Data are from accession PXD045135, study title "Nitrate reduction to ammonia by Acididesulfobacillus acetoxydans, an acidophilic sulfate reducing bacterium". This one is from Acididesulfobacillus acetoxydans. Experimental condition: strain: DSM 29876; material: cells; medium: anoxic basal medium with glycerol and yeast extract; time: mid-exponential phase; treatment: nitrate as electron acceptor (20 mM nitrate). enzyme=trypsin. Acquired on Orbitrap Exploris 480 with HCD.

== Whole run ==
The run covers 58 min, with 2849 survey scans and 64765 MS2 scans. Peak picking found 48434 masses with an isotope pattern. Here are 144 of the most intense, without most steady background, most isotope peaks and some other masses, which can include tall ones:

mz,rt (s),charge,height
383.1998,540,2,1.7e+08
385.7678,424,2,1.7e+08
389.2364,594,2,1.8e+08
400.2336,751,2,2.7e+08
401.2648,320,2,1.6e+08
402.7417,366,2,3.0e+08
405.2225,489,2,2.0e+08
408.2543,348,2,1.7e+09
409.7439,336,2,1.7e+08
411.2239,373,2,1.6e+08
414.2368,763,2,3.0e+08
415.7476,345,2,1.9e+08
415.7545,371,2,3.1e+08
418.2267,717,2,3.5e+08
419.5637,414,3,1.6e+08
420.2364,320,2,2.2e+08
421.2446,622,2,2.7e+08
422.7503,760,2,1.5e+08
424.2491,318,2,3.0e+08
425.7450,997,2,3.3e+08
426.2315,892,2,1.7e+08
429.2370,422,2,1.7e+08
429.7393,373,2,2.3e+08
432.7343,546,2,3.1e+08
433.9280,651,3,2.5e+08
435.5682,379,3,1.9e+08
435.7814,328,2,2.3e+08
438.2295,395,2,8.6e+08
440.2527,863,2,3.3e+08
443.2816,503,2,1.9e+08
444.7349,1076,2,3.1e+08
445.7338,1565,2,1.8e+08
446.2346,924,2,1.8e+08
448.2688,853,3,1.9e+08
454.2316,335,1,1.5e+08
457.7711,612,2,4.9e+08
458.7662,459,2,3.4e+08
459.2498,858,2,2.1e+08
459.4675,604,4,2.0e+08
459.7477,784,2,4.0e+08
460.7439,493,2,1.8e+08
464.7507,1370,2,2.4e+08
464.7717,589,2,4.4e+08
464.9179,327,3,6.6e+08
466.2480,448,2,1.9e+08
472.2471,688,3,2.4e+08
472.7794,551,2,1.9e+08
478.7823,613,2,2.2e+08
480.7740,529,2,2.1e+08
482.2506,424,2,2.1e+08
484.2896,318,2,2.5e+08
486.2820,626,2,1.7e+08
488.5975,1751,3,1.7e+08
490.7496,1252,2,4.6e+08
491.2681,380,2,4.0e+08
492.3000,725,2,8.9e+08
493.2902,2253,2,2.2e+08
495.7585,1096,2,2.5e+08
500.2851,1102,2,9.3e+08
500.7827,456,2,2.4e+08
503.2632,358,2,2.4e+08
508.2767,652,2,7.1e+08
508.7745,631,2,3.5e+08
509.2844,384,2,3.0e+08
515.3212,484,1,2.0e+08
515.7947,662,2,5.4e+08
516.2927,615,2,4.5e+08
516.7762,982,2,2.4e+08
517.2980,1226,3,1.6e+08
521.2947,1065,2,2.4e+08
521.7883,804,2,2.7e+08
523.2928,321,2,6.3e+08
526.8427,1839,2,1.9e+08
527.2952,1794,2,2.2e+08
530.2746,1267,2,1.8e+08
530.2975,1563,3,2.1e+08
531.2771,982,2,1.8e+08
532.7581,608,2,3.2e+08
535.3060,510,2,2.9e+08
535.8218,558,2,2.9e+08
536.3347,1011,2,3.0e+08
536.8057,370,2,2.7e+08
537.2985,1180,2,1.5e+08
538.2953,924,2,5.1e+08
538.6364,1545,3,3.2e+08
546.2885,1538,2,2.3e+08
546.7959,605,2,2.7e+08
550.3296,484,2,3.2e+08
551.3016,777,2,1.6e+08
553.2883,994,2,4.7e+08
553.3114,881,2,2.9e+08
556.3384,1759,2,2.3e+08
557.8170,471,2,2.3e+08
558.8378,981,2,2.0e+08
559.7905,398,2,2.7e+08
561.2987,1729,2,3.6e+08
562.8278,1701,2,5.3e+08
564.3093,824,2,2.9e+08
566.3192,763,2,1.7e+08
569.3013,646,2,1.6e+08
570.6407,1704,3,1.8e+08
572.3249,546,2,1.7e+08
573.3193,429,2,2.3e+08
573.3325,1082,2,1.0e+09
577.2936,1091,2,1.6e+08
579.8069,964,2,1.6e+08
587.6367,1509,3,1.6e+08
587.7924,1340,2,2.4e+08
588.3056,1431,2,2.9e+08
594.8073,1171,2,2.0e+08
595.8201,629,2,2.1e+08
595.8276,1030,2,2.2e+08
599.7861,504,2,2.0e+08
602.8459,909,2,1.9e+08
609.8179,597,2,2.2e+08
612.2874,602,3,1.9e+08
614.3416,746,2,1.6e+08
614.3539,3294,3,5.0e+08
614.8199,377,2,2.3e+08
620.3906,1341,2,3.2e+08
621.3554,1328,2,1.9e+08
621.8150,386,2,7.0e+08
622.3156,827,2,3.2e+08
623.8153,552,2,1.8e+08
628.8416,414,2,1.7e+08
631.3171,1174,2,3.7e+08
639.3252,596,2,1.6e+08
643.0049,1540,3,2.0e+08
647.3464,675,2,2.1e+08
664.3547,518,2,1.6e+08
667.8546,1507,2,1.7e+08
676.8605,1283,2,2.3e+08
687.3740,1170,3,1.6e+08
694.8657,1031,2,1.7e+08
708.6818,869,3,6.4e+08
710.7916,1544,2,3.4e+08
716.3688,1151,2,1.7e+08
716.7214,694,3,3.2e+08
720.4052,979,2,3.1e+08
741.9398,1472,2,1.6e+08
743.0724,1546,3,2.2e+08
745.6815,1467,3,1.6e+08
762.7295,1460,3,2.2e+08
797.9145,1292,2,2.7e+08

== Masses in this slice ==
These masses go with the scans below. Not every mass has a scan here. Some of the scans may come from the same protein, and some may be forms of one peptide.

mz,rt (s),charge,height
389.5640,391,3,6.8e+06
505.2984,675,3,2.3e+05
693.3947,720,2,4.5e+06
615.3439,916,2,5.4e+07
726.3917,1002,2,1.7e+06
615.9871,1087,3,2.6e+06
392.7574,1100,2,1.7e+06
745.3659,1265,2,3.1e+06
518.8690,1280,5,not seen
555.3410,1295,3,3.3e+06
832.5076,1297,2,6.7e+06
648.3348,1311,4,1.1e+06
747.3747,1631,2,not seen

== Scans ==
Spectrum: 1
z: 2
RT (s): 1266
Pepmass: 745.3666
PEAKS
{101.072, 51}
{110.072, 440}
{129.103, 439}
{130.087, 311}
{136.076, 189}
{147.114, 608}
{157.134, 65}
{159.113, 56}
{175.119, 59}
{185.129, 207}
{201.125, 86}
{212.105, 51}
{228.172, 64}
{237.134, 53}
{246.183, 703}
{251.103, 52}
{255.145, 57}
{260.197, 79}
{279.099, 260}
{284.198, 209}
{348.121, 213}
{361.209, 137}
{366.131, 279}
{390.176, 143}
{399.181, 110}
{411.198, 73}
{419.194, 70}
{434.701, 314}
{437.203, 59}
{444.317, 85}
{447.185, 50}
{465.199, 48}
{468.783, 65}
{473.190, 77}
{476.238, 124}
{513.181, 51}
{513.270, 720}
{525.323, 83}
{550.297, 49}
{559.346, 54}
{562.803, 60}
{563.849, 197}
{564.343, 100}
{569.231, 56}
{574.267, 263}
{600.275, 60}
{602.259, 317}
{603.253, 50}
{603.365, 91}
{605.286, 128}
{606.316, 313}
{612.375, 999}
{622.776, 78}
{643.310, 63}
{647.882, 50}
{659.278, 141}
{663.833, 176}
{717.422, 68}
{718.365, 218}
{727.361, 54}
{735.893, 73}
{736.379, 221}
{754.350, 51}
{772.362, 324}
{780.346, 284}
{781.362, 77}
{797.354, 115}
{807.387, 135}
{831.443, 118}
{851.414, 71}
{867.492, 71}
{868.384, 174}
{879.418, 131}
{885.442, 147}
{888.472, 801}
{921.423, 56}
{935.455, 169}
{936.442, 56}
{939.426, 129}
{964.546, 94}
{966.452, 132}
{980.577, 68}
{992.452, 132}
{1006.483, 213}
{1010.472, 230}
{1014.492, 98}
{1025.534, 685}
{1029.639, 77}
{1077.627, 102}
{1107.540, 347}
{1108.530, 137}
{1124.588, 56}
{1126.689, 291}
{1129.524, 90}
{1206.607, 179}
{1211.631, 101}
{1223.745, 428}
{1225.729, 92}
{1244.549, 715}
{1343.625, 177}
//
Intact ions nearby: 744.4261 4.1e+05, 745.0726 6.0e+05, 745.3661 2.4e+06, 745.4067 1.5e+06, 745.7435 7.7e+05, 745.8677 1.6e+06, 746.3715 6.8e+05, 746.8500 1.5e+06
Plausible peptides:
#1 YDSVHGILEDDVK: 0.99
From: Glyceraldehyde-3-phosphate dehydrogenase (DEACI_2591, A0A8S0X5T8)
Fragment annotation:
  110.072 immonium H
  129.103 y_1-H2O
  130.087 y_1-NH3
  136.076 immonium Y
  147.114 y_1
  228.172 y_2-H2O
  237.134 VH internal
  246.183 y_2
  251.103 a_2
  279.099 b_2
  284.198 GIL internal
  348.121 b_3-H2O
  361.209 y_3
  366.131 b_3
  437.203 a_4
  447.185 b_4-H2O
  465.199 b_4
  473.190 LEDD internal
  476.238 y_4
  513.270 y_9(2+)
  562.803 y_10(2+)
  574.267 a_5
  602.259 b_5
  605.286 y_5
  606.316 y_11(2+)
  622.776 b_11(2+)
  659.278 b_6
  663.833 y_12(2+)
  718.365 y_6
  754.350 b_7-H2O
  772.362 b_7
  831.443 y_7
  885.442 b_8
  888.472 y_8
  1014.492 b_9
  1025.534 y_9
  1124.588 y_10
  1129.524 b_10
  1211.631 y_11
  1244.549 b_11
  1343.625 b_12
Likely also present: GPGAQGGGSQAAAPPGTALKDIAIK/3 at m/z 745.07, with b_3 212.105, y_2 260.197, b_5 411.198, y_4 444.317, y_5 559.346, b_10 797.354, b_12 939.426, b_13 1010.472, y_10 1029.639, y_11 1126.689, y_12 1223.745

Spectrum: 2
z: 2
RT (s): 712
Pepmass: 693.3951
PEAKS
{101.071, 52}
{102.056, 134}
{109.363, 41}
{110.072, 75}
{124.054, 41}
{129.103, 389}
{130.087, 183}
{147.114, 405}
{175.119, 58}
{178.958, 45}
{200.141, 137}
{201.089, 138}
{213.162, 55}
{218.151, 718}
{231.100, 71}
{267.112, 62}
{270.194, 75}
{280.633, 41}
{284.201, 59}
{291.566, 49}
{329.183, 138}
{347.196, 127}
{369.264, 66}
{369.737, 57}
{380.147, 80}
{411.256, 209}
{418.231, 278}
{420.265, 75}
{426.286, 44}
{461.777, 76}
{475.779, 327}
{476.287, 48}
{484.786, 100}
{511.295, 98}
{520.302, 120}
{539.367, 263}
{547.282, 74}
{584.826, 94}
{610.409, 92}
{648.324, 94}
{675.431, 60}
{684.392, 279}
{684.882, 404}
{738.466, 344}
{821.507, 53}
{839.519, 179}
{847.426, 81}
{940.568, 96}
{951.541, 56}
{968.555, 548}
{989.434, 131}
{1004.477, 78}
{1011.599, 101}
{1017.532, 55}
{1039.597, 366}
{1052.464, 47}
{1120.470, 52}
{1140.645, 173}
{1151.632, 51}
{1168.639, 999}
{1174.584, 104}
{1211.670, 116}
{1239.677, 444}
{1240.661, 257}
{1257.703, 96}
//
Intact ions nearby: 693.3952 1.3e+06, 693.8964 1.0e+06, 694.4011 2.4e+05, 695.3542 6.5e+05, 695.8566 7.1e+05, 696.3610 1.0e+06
Plausible peptides:
#1 RIVGIAQTEAEAK: 0.99
From: Ribonuclease Y (rny, A0A8S0WH74)
Fragment annotation:
  101.071 immonium Q
  102.056 immonium E
  129.103 y_1-H2O
  130.087 y_1-NH3
  147.114 y_1
  200.141 y_2-H2O
  201.089 EA internal
  213.162 IV internal
  218.151 y_2
  231.100 TE internal
  270.194 b_2
  329.183 y_3-H2O
  347.196 y_3
  369.264 b_3
  369.737 b_7(2+)
  411.256 b_8-H2O(2+)
  418.231 y_4
  420.265 b_8(2+)
  426.286 b_4
  475.779 b_9-H2O(2+)
  484.786 b_9(2+)
  511.295 b_10-H2O(2+)
  520.302 b_10(2+)
  539.367 b_5
  547.282 y_5
  584.826 b_11(2+)
  610.409 b_6
  648.324 y_6
  684.392 prec-H2O(2+)
  684.882 prec-NH3(2+)
  738.466 b_7
  821.507 b_8-H2O
  839.519 b_8
  847.426 y_8
  940.568 a_9
  951.541 b_9-NH3
  968.555 b_9
  1011.599 a_10
  1017.532 y_10
  1039.597 b_10
  1140.645 a_11
  1168.639 b_11
  1211.670 y_12-H2O
  1239.677 b_12

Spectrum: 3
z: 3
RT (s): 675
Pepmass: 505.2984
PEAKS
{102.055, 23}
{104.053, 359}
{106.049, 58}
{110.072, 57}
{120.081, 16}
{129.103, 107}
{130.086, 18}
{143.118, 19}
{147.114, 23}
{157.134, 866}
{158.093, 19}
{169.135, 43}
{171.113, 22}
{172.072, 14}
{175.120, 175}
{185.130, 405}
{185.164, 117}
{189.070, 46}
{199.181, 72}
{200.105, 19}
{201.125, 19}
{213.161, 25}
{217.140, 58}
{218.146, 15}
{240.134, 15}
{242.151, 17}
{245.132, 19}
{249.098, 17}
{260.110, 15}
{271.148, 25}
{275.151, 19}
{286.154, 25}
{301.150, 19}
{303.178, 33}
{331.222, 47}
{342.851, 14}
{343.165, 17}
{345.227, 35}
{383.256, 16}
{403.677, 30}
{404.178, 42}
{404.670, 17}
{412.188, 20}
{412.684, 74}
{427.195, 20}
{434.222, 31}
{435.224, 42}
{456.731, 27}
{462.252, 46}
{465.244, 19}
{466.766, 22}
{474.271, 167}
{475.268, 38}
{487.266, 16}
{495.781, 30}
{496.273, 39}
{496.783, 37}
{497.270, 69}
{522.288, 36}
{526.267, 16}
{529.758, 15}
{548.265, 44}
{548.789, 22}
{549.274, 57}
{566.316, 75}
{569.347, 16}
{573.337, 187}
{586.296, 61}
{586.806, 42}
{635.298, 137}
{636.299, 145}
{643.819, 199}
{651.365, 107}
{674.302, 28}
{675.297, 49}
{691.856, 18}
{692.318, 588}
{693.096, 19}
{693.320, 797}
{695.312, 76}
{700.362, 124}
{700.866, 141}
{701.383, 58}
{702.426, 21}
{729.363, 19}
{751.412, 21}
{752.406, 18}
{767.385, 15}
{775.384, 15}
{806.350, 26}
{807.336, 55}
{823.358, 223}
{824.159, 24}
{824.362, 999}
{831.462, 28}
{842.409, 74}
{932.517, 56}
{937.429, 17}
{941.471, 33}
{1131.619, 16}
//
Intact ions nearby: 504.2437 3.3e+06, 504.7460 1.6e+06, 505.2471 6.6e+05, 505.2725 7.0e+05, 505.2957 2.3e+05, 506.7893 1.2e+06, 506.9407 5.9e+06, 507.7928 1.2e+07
Plausible peptides:
#1 IVGIAQTEAEAKKR: 0.90
From: Ribonuclease Y (rny, A0A8S0WH74)
Fragment annotation:
  102.055 immonium E
  158.093 y_1-NH3
  175.120 y_1
  185.164 a_2
  213.161 b_2
  466.766 y_8(2+)
  566.316 y_10(2+)
  651.365 y_12(2+)
  702.426 y_6
  831.462 y_7
  932.517 y_8
  1131.619 y_10
Likely also present: ALMGSNMQR/2 at m/z 504.24, with b_2 185.130, y_2 303.178, y_3 434.222, y_4 548.265, y_5 635.298, y_6 692.318, y_7 823.358

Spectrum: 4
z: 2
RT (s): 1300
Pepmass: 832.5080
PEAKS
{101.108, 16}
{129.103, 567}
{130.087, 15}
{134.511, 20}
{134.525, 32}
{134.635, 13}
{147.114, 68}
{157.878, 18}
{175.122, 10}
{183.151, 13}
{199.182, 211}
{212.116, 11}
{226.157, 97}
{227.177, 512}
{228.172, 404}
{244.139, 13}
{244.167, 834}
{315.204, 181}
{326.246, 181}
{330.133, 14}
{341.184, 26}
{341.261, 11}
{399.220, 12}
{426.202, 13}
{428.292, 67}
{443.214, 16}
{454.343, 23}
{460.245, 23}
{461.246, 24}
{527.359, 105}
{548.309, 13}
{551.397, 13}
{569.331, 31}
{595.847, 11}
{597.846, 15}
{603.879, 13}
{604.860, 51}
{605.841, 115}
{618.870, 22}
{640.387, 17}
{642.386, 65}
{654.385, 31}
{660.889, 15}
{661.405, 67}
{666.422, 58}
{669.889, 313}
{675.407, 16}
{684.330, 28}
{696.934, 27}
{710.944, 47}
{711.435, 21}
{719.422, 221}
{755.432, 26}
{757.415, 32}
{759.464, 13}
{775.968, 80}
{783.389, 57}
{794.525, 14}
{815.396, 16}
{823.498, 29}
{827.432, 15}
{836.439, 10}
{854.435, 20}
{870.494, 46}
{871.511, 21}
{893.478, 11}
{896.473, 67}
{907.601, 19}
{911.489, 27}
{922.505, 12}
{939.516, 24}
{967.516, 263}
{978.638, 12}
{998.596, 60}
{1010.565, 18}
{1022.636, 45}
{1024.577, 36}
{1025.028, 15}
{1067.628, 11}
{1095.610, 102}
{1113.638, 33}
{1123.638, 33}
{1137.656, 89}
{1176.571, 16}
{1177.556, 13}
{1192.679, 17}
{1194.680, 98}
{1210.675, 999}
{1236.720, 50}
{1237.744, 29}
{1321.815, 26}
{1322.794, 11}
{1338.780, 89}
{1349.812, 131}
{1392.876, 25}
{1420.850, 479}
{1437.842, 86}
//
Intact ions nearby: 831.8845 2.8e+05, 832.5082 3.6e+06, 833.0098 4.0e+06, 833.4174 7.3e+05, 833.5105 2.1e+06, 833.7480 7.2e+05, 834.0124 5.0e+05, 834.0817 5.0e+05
Plausible peptides:
#1 IIVKPDKIDDVLAPK: 0.99
From: Ribonuclease Y (rny, A0A8S0WH74)
Fragment annotation:
  101.108 immonium K
  129.103 y_1-H2O
  130.087 y_1-NH3
  147.114 y_1
  199.182 a_2
  226.157 y_2-H2O
  227.177 b_2
  228.172 VK internal
  244.167 y_2
  315.204 y_3
  326.246 b_3
  330.133 DDV internal
  341.184 KPD internal
  428.292 y_4
  443.214 IDDV internal
  454.343 b_4
  527.359 y_5
  548.309 y_10-H2O(2+)
  551.397 b_5
  569.331 b_10(2+)
  605.841 y_11(2+)
  618.870 b_11(2+)
  642.386 y_6
  660.889 y_12-H2O(2+)
  666.422 b_6
  669.889 y_12(2+)
  675.407 b_12(2+)
  719.422 y_13(2+)
  757.415 y_7
  759.464 b_14(2+)
  775.968 y_14(2+)
  794.525 b_7
  823.498 prec-H2O(2+)
  870.494 y_8
  907.601 b_8
  998.596 y_9
  1022.636 b_9
  1095.610 y_10-H2O
  1137.656 b_10
  1192.679 y_11-H2O
  1210.675 y_11
  1236.720 b_11
  1321.815 a_12
  1338.780 y_12
  1349.812 b_12
  1420.850 b_13
  1437.842 y_13

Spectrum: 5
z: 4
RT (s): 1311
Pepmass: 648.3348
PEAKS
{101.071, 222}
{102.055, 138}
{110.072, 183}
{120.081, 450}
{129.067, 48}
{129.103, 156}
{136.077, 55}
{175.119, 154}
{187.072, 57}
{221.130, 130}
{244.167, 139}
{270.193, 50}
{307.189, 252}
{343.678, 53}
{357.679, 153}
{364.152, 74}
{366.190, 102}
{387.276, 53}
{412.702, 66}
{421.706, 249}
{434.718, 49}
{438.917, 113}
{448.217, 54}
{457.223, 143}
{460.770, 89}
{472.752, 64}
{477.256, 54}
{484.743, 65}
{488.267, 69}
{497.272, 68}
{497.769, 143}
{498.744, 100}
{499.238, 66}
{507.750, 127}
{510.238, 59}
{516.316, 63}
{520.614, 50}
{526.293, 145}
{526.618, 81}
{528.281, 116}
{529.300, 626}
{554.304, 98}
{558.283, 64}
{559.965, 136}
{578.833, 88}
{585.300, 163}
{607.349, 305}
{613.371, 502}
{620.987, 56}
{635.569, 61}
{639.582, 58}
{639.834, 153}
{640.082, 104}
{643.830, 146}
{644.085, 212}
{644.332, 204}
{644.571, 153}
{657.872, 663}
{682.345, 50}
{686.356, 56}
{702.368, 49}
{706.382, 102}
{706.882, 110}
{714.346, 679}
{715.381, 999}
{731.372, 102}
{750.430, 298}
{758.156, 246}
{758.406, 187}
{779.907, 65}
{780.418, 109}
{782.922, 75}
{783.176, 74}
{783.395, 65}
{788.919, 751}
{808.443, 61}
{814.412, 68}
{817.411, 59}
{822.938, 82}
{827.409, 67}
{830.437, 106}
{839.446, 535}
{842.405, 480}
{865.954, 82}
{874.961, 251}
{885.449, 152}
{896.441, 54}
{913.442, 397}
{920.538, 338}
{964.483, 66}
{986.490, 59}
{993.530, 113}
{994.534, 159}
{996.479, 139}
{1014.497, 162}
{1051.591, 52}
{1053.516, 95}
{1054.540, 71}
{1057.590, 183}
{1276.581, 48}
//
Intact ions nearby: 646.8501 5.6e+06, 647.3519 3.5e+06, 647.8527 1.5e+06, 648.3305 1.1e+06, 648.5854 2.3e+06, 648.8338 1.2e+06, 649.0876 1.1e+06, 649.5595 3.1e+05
Plausible peptides:
#1 IREEGEQATFDTGVHGLHPELVR: 0.99
From: Ribonuclease Y (rny, A0A8S0WH74)
Fragment annotation:
  101.071 immonium Q
  102.055 immonium E
  110.072 immonium H
  120.081 immonium F
  175.119 y_1
  187.072 EG internal
  270.193 b_2
  307.189 y_5(2+)
  357.679 b_6(2+)
  364.152 TFD internal
  387.276 y_3
  412.702 b_7-H2O(2+)
  421.706 b_7(2+)
  438.917 y_12(3+)
  448.217 b_8-H2O(2+)
  457.223 b_8(2+)
  460.770 y_8(2+)
  477.256 y_13(3+)
  498.744 b_9-H2O(2+)
  499.238 b_9-NH3(2+)
  507.750 b_9(2+)
  516.316 y_4
  528.281 b_4
  529.300 y_9(2+)
  559.965 y_15(3+)
  578.833 y_10(2+)
  585.300 b_5
  607.349 y_11(2+)
  613.371 y_5
  643.830 prec-H2O(4+)
  644.085 prec-NH3(4+)
  644.332 prec-NH3(4+) isotope
  657.872 y_12(2+)
  706.382 y_13-H2O(2+)
  706.882 y_13-NH3(2+)
  714.346 b_6
  715.381 y_13(2+)
  731.372 y_20(3+)
  750.430 y_6
  779.907 y_14-H2O(2+)
  788.919 y_14(2+)
  814.412 a_7
  830.437 y_15-H2O(2+)
  839.446 y_15(2+)
  842.405 b_7
  865.954 y_16-H2O(2+)
  874.961 y_16(2+)
  885.449 a_8
  913.442 b_8
  920.538 y_8
  986.490 a_9
  996.479 b_9-H2O
  1014.497 b_9
  1057.590 y_9
  1276.581 b_11

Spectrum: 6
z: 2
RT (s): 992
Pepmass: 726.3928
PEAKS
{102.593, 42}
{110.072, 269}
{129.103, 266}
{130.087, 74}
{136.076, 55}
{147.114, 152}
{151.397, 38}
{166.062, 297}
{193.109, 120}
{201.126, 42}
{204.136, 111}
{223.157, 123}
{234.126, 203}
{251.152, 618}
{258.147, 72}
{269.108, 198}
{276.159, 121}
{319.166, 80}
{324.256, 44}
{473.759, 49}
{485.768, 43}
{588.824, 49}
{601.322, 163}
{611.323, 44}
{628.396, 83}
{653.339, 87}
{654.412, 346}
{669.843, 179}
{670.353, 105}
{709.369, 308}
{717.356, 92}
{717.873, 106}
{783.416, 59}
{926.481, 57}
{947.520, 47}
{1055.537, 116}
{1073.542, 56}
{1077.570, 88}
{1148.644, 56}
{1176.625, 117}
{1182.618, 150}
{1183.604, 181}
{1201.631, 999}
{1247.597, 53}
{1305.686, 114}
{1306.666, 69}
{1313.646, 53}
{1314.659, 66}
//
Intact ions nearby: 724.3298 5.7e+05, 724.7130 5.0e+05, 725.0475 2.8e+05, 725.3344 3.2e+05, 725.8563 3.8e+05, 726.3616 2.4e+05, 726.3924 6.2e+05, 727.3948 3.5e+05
Plausible peptides:
#1 IHPARIEEMVEK: 0.99
From: Ribonuclease Y (rny, A0A8S0WH74)
Fragment annotation:
  110.072 immonium H
  129.103 y_1-H2O
  130.087 y_1-NH3
  147.114 y_1
  223.157 a_2
  251.152 b_2
  258.147 y_2-H2O
  276.159 y_2
  473.759 b_8(2+)
  588.824 b_10(2+)
  601.322 y_10(2+)
  653.339 b_11(2+)
  669.843 y_11(2+)
  717.873 prec-NH3(2+)
  1077.570 b_9
  1176.625 b_10
  1183.604 y_10-H2O
  1201.631 y_10
  1305.686 b_11

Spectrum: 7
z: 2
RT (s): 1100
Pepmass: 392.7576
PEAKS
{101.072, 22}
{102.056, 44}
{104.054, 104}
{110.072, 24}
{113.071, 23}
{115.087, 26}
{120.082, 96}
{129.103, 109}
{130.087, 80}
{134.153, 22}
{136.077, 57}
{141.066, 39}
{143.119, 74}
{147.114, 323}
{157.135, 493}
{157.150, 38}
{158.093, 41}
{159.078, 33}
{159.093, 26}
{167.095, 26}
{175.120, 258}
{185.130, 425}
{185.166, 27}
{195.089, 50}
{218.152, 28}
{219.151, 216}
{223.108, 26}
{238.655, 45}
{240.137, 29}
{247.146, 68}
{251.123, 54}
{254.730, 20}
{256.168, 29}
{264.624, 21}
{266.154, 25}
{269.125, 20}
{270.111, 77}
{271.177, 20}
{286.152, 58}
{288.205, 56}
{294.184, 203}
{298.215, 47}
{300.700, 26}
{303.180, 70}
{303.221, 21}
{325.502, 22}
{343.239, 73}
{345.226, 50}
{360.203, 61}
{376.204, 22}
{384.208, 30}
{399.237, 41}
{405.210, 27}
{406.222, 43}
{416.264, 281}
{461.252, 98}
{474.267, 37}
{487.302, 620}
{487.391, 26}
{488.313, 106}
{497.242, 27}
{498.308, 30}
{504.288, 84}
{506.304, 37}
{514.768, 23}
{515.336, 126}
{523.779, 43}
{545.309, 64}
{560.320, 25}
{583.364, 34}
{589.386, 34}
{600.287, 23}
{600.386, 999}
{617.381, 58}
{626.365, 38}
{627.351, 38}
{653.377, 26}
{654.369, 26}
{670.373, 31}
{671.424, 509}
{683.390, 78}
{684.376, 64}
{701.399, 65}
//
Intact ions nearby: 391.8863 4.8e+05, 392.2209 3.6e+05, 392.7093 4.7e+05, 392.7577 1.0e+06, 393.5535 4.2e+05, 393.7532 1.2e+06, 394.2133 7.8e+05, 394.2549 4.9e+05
Plausible peptides:
#1 IALAIQR: 0.75
#2 LALALQR: 0.20
The I/L forms fit the peaks equally well.
From: Ribonuclease Y (rny, A0A8S0WH74)
Fragment annotation under the best match:
  101.072 immonium Q
  157.135 a_2
  158.093 y_1-NH3
  175.120 y_1
  185.130 b_2
  256.168 ALA internal
  286.152 y_2-NH3
  298.215 b_3
  300.700 y_5(2+)
  303.180 y_2
  399.237 y_3-NH3
  416.264 y_3
  487.302 y_4
  583.364 y_5-NH3
  600.386 y_5
  671.424 y_6

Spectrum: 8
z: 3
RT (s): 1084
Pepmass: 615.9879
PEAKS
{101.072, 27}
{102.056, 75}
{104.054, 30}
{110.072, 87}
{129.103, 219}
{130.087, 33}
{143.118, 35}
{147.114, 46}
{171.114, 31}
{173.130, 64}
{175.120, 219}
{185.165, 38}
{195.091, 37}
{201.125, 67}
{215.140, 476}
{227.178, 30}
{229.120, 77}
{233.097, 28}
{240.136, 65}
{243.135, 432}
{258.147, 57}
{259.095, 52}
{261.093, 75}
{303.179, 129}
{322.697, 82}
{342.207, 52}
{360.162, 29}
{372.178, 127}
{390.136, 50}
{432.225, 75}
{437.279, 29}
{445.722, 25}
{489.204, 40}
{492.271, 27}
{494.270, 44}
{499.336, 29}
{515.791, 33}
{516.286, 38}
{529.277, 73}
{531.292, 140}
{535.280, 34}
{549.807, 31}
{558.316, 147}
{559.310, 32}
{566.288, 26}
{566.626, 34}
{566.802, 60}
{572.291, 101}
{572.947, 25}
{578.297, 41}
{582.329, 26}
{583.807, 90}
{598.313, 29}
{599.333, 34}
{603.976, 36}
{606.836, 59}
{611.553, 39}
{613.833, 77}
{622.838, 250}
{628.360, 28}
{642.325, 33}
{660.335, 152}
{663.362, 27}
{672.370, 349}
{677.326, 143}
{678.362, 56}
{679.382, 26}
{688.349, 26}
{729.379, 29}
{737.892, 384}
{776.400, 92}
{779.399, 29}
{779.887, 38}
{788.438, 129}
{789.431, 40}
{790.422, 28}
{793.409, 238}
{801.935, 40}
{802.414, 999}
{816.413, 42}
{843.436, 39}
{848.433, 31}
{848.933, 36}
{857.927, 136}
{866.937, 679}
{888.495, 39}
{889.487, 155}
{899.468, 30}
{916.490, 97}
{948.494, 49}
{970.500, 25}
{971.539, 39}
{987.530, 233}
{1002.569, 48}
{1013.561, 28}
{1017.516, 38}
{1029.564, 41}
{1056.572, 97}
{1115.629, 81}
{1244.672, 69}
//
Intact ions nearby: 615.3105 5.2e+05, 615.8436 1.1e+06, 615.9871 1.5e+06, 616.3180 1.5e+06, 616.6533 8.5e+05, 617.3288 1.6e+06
Plausible peptides:
#1 IEEMVEKAQKEVEQR: 0.99
From: Ribonuclease Y (rny, A0A8S0WH74)
Fragment annotation:
  101.072 immonium Q
  102.056 immonium E
  104.054 immonium M
  175.120 y_1
  215.140 a_2
  233.097 EM-CO internal
  240.136 EK-H2O internal
  243.135 b_2
  258.147 EK internal
  259.095 EE internal
  261.093 EM internal
  303.179 y_2
  360.162 EMV internal
  372.178 b_3
  390.136 EEM internal
  432.225 y_3
  489.204 EEMV internal
  494.270 y_8(2+)
  531.292 y_4
  535.280 y_13(3+)
  549.807 y_9-NH3(2+)
  558.316 y_9(2+)
  578.297 y_14(3+)
  613.833 y_10-H2O(2+)
  622.838 y_10(2+)
  642.325 y_5-H2O
  660.335 y_5
  663.362 y_11-H2O(2+)
  672.370 y_11(2+)
  729.379 y_12-NH3(2+)
  737.892 y_12(2+)
  788.438 y_6
  793.409 y_13-H2O(2+)
  802.414 y_13(2+)
  857.927 y_14-H2O(2+)
  866.937 y_14(2+)
  899.468 y_7-NH3
  916.490 y_7
  970.500 y_8-NH3
  987.530 y_8
  1115.629 y_9
  1244.672 y_10
Likely also present: EVILVAQDTSR/2 at m/z 615.84, with b_2 229.120, b_3 342.207, y_6 677.326, y_7 776.400, y_9 1002.569

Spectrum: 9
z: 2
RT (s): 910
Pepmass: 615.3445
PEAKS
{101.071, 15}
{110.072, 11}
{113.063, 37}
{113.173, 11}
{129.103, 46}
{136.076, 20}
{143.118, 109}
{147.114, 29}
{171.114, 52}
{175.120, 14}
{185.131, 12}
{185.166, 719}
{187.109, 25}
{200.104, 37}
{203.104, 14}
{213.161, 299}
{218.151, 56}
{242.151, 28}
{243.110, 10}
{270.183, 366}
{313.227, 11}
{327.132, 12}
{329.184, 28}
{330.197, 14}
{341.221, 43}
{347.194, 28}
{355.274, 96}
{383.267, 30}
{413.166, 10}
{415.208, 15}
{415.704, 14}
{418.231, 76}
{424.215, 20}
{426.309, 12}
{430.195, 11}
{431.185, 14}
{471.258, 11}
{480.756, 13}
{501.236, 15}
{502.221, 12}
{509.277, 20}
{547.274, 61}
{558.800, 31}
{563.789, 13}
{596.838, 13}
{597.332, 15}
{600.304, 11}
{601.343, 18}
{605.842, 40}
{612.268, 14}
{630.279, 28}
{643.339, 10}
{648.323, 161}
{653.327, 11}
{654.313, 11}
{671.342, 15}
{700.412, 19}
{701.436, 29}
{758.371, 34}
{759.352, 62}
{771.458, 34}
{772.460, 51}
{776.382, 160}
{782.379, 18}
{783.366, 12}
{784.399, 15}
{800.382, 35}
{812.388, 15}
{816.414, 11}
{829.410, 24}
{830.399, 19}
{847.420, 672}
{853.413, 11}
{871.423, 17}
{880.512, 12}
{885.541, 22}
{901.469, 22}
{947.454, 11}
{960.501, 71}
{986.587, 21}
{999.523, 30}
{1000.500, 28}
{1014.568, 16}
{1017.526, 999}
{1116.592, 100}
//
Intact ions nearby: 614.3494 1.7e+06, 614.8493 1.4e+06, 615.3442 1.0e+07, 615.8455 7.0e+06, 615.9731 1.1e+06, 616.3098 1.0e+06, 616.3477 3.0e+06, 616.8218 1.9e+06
Against scan 2, this peptide measures about 156.10 Da lighter. Recurring here: that scan's y_1, y_2, y_3, y_4, y_5, y_6, y_8 and y_10. Shifted by that mass: scan 2's b_3 to 213.161 (b_2 here), b_4 to 270.183 (b_3 here), b_5 to 383.267 (b_4 here).
Plausible peptides:
#1 IVGIAQTEAEAK: 0.99
From: Ribonuclease Y (rny, A0A8S0WH74)
Fragment annotation:
  101.071 immonium Q
  129.103 y_1-H2O
  143.118 GI-CO internal
  147.114 y_1
  171.114 GI internal
  185.131 IA internal
  185.166 a_2
  200.104 AQ internal
  213.161 b_2
  218.151 y_2
  242.151 GIA internal
  270.183 b_3
  329.184 y_3-H2O
  341.221 VGIA internal
  347.194 y_3
  355.274 a_4
  383.267 b_4
  415.208 y_8-H2O(2+)
  415.704 y_8-NH3(2+)
  418.231 y_4
  424.215 y_8(2+)
  430.195 AQTE internal
  480.756 y_9(2+)
  547.274 y_5
  558.800 y_11(2+)
  648.323 y_6
  758.371 y_7-H2O
  759.352 y_7-NH3
  776.382 y_7
  829.410 y_8-H2O
  830.399 y_8-NH3
  847.420 y_8
  960.501 y_9
  999.523 y_10-H2O
  1000.500 y_10-NH3
  1017.526 y_10
  1116.592 y_11

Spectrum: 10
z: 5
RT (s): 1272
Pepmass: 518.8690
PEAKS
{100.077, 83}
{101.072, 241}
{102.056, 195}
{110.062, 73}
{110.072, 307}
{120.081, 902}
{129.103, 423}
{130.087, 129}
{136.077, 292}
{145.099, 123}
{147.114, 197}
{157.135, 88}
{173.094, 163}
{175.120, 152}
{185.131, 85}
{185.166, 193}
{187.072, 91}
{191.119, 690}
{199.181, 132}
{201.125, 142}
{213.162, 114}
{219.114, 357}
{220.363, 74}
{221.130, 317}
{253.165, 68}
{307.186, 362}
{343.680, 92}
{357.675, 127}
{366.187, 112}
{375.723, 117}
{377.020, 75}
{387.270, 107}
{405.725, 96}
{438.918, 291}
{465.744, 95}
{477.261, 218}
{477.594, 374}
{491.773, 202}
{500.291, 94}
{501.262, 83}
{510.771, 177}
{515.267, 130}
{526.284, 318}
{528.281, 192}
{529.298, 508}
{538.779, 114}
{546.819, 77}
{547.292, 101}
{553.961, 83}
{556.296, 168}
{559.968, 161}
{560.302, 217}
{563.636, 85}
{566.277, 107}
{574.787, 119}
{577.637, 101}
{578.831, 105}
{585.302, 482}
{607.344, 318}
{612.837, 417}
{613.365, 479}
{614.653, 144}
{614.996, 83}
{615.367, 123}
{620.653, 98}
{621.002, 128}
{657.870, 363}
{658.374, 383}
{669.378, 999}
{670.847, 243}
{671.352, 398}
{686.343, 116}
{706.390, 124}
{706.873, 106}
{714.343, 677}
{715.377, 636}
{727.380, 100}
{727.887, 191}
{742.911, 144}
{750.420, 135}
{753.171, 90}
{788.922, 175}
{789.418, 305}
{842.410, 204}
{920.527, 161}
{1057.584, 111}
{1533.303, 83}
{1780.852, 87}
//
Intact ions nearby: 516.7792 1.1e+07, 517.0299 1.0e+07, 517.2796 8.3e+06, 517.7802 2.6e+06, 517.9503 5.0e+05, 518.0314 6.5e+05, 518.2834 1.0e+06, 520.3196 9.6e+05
Same neutral mass as scan 5, in a different charge state. Recurring here: scan 5's y_10(2+), y_11(2+), y_12(2+), y_12(3+), y_13(2+), y_13(3+), y_14(2+) and y_15(3+).
Plausible peptides:
#1 IREEGEQATFDTGVHGLHPELVR: 0.99
From: Ribonuclease Y (rny, A0A8S0WH74)
Fragment annotation:
  101.072 immonium Q
  102.056 immonium E
  110.072 immonium H
  120.081 immonium F
  145.099 AT-CO internal
  173.094 AT internal
  175.120 y_1
  185.166 LV-CO internal
  187.072 EG internal
  191.119 b_3-H2O(2+)
  213.162 LV internal
  253.165 b_2-NH3
  307.186 y_5(2+)
  357.675 b_6(2+)
  375.723 y_6(2+)
  387.270 y_3
  438.918 y_12(3+)
  477.261 y_13(3+)
  477.594 y_13(3+) isotope
  515.267 prec-H2O(5+)
  526.284 y_14(3+)
  528.281 b_4
  529.298 y_9(2+)
  559.968 y_15(3+)
  560.302 y_15(3+) isotope
  578.831 y_10(2+)
  585.302 b_5
  607.344 y_11(2+)
  613.365 y_5
  657.870 y_12(2+)
  658.374 y_12(2+) isotope
  706.873 y_13-NH3(2+)
  714.343 b_6
  715.377 y_13(2+)
  750.420 y_6
  788.922 y_14(2+)
  789.418 y_14(2+) isotope
  842.410 b_7
  920.527 y_8
  1057.584 y_9

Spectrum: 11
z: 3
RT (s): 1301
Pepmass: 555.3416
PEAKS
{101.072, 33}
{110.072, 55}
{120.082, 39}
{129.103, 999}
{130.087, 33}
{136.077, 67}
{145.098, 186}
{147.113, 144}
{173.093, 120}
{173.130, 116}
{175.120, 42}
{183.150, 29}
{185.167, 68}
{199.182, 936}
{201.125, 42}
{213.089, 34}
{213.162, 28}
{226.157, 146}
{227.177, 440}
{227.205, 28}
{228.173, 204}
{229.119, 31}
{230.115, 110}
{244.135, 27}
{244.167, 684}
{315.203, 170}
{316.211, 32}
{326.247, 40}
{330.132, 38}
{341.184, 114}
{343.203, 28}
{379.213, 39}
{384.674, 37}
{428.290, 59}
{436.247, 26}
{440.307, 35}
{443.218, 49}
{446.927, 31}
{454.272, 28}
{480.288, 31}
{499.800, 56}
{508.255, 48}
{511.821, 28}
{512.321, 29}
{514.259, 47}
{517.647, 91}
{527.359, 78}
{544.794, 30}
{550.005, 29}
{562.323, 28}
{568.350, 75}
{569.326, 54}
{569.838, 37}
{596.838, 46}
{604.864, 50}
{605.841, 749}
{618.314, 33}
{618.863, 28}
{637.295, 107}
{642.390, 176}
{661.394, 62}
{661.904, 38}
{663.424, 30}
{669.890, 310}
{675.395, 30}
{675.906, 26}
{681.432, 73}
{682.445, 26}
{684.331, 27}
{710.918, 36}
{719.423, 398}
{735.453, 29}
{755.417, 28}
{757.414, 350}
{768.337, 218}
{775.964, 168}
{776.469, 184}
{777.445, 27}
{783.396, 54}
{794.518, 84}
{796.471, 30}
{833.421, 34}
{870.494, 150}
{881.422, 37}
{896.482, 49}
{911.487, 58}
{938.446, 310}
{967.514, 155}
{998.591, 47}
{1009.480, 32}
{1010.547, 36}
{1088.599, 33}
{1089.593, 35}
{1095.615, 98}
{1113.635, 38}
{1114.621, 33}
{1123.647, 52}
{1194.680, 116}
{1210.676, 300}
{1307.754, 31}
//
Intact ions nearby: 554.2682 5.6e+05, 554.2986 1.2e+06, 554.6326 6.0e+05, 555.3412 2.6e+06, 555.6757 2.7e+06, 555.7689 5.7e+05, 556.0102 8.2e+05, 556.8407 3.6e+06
The same neutral mass as scan 4, in a different charge state and at about the same time. Shared peaks include scan 4's y_7, y_8, y_9, y_11, y_11(2+), y_12(2+), y_13(2+) and y_14(2+).
Plausible peptides:
#1 IIVKPDKIDDVLAPK: 0.99
From: Ribonuclease Y (rny, A0A8S0WH74)
Fragment annotation:
  129.103 y_1-H2O
  130.087 y_1-NH3
  147.113 y_1
  185.167 IV-CO internal
  199.182 a_2
  201.125 ID-CO internal
  213.089 PD internal
  213.162 IV internal
  226.157 y_2-H2O
  227.177 b_2
  228.173 VK internal
  229.119 ID internal
  244.167 y_2
  315.203 y_3
  326.247 b_3
  330.132 DDV internal
  341.184 KPD internal
  379.213 y_7(2+)
  428.290 y_4
  443.218 IDDV internal
  446.927 y_12(3+)
  499.800 y_9(2+)
  511.821 b_9(2+)
  512.321 b_9(2+) isotope
  517.647 y_14(3+)
  527.359 y_5
  569.326 b_10(2+)
  596.838 y_11-H2O(2+)
  605.841 y_11(2+)
  618.863 b_11(2+)
  642.390 y_6
  669.890 y_12(2+)
  710.918 b_13(2+)
  719.423 y_13(2+)
  757.414 y_7
  775.964 y_14(2+)
  776.469 y_14(2+) isotope
  794.518 b_7
  870.494 y_8
  998.591 y_9
  1095.615 y_10-H2O
  1113.635 y_10
  1210.676 y_11
Likely also present: TAGLMEEGFR/2 at m/z 555.77, with b_2 173.093, y_1 175.120, b_3 230.115, y_4 508.255, y_5 637.295, y_6 768.337, y_7 881.422, y_8 938.446, y_9 1009.480

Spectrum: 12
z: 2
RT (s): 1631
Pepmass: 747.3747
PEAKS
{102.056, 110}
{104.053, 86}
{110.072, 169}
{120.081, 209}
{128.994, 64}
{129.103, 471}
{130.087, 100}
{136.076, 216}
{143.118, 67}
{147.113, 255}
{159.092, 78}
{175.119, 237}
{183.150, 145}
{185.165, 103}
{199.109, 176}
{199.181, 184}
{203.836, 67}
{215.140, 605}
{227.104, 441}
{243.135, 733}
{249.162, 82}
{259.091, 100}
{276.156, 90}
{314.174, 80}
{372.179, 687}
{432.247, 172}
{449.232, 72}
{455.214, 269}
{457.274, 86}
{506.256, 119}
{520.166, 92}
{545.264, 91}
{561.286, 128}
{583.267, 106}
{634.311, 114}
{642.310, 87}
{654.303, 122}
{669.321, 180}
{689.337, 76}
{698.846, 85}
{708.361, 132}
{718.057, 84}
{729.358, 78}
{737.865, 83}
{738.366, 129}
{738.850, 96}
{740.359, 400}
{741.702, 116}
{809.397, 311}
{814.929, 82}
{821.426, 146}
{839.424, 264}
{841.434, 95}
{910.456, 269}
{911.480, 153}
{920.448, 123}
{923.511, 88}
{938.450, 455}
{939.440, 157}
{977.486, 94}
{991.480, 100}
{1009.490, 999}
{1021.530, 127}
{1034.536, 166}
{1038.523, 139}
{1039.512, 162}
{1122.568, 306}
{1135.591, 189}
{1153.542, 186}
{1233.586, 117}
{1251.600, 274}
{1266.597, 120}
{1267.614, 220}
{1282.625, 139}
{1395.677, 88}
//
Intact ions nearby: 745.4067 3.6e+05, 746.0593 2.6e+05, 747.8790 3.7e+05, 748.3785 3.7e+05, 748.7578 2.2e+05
Plausible peptides:
#1 LEEIAETFEGVEK: 0.99
From: Ribonuclease Y (rny, A0A8S0WH74)
Fragment annotation:
  102.056 immonium E
  120.081 immonium F
  129.103 y_1-H2O
  130.087 y_1-NH3
  147.113 y_1
  215.140 a_2
  243.135 b_2
  259.091 EE internal
  276.156 y_2
  314.174 EIA internal
  372.179 b_3
  432.247 y_4
  561.286 y_5
  708.361 y_6
  738.366 prec-H2O(2+)
  738.850 prec-NH3(2+)
  809.397 y_7
  920.448 y_8-H2O
  938.450 y_8
  991.480 y_9-H2O
  1009.490 y_9
  1122.568 y_10
  1233.586 y_11-H2O
  1251.600 y_11

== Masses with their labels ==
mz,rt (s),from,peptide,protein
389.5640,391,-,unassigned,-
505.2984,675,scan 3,IVGIAQTEAEAKKR,rny
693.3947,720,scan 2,RIVGIAQTEAEAK,rny
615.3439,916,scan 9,IVGIAQTEAEAK,rny
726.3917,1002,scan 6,IHPARIEEMVEK,rny
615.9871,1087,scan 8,IEEMVEKAQKEVEQR,rny
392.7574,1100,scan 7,IALAIQR (I or L uncertain),rny
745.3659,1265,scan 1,YDSVHGILEDDVK,Glyceraldehyde-3-phosphate dehydrogenase (A0A8S0X5T8)
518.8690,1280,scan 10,IREEGEQATFDTGVHGLHPELVR,rny
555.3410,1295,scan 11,IIVKPDKIDDVLAPK,rny
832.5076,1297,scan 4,IIVKPDKIDDVLAPK,rny
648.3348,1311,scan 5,IREEGEQATFDTGVHGLHPELVR,rny
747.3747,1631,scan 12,LEEIAETFEGVEK,rny

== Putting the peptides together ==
- Scans 2, 3, 4, 5, 6, 7, 8, 9, 10, 11 and 12: 9 peptides of Ribonuclease Y (rny, A0A8S0WH74). These scans cover residues 45-59, 190-196, 275-317, 444-456 and 468-482 of its 516 residues.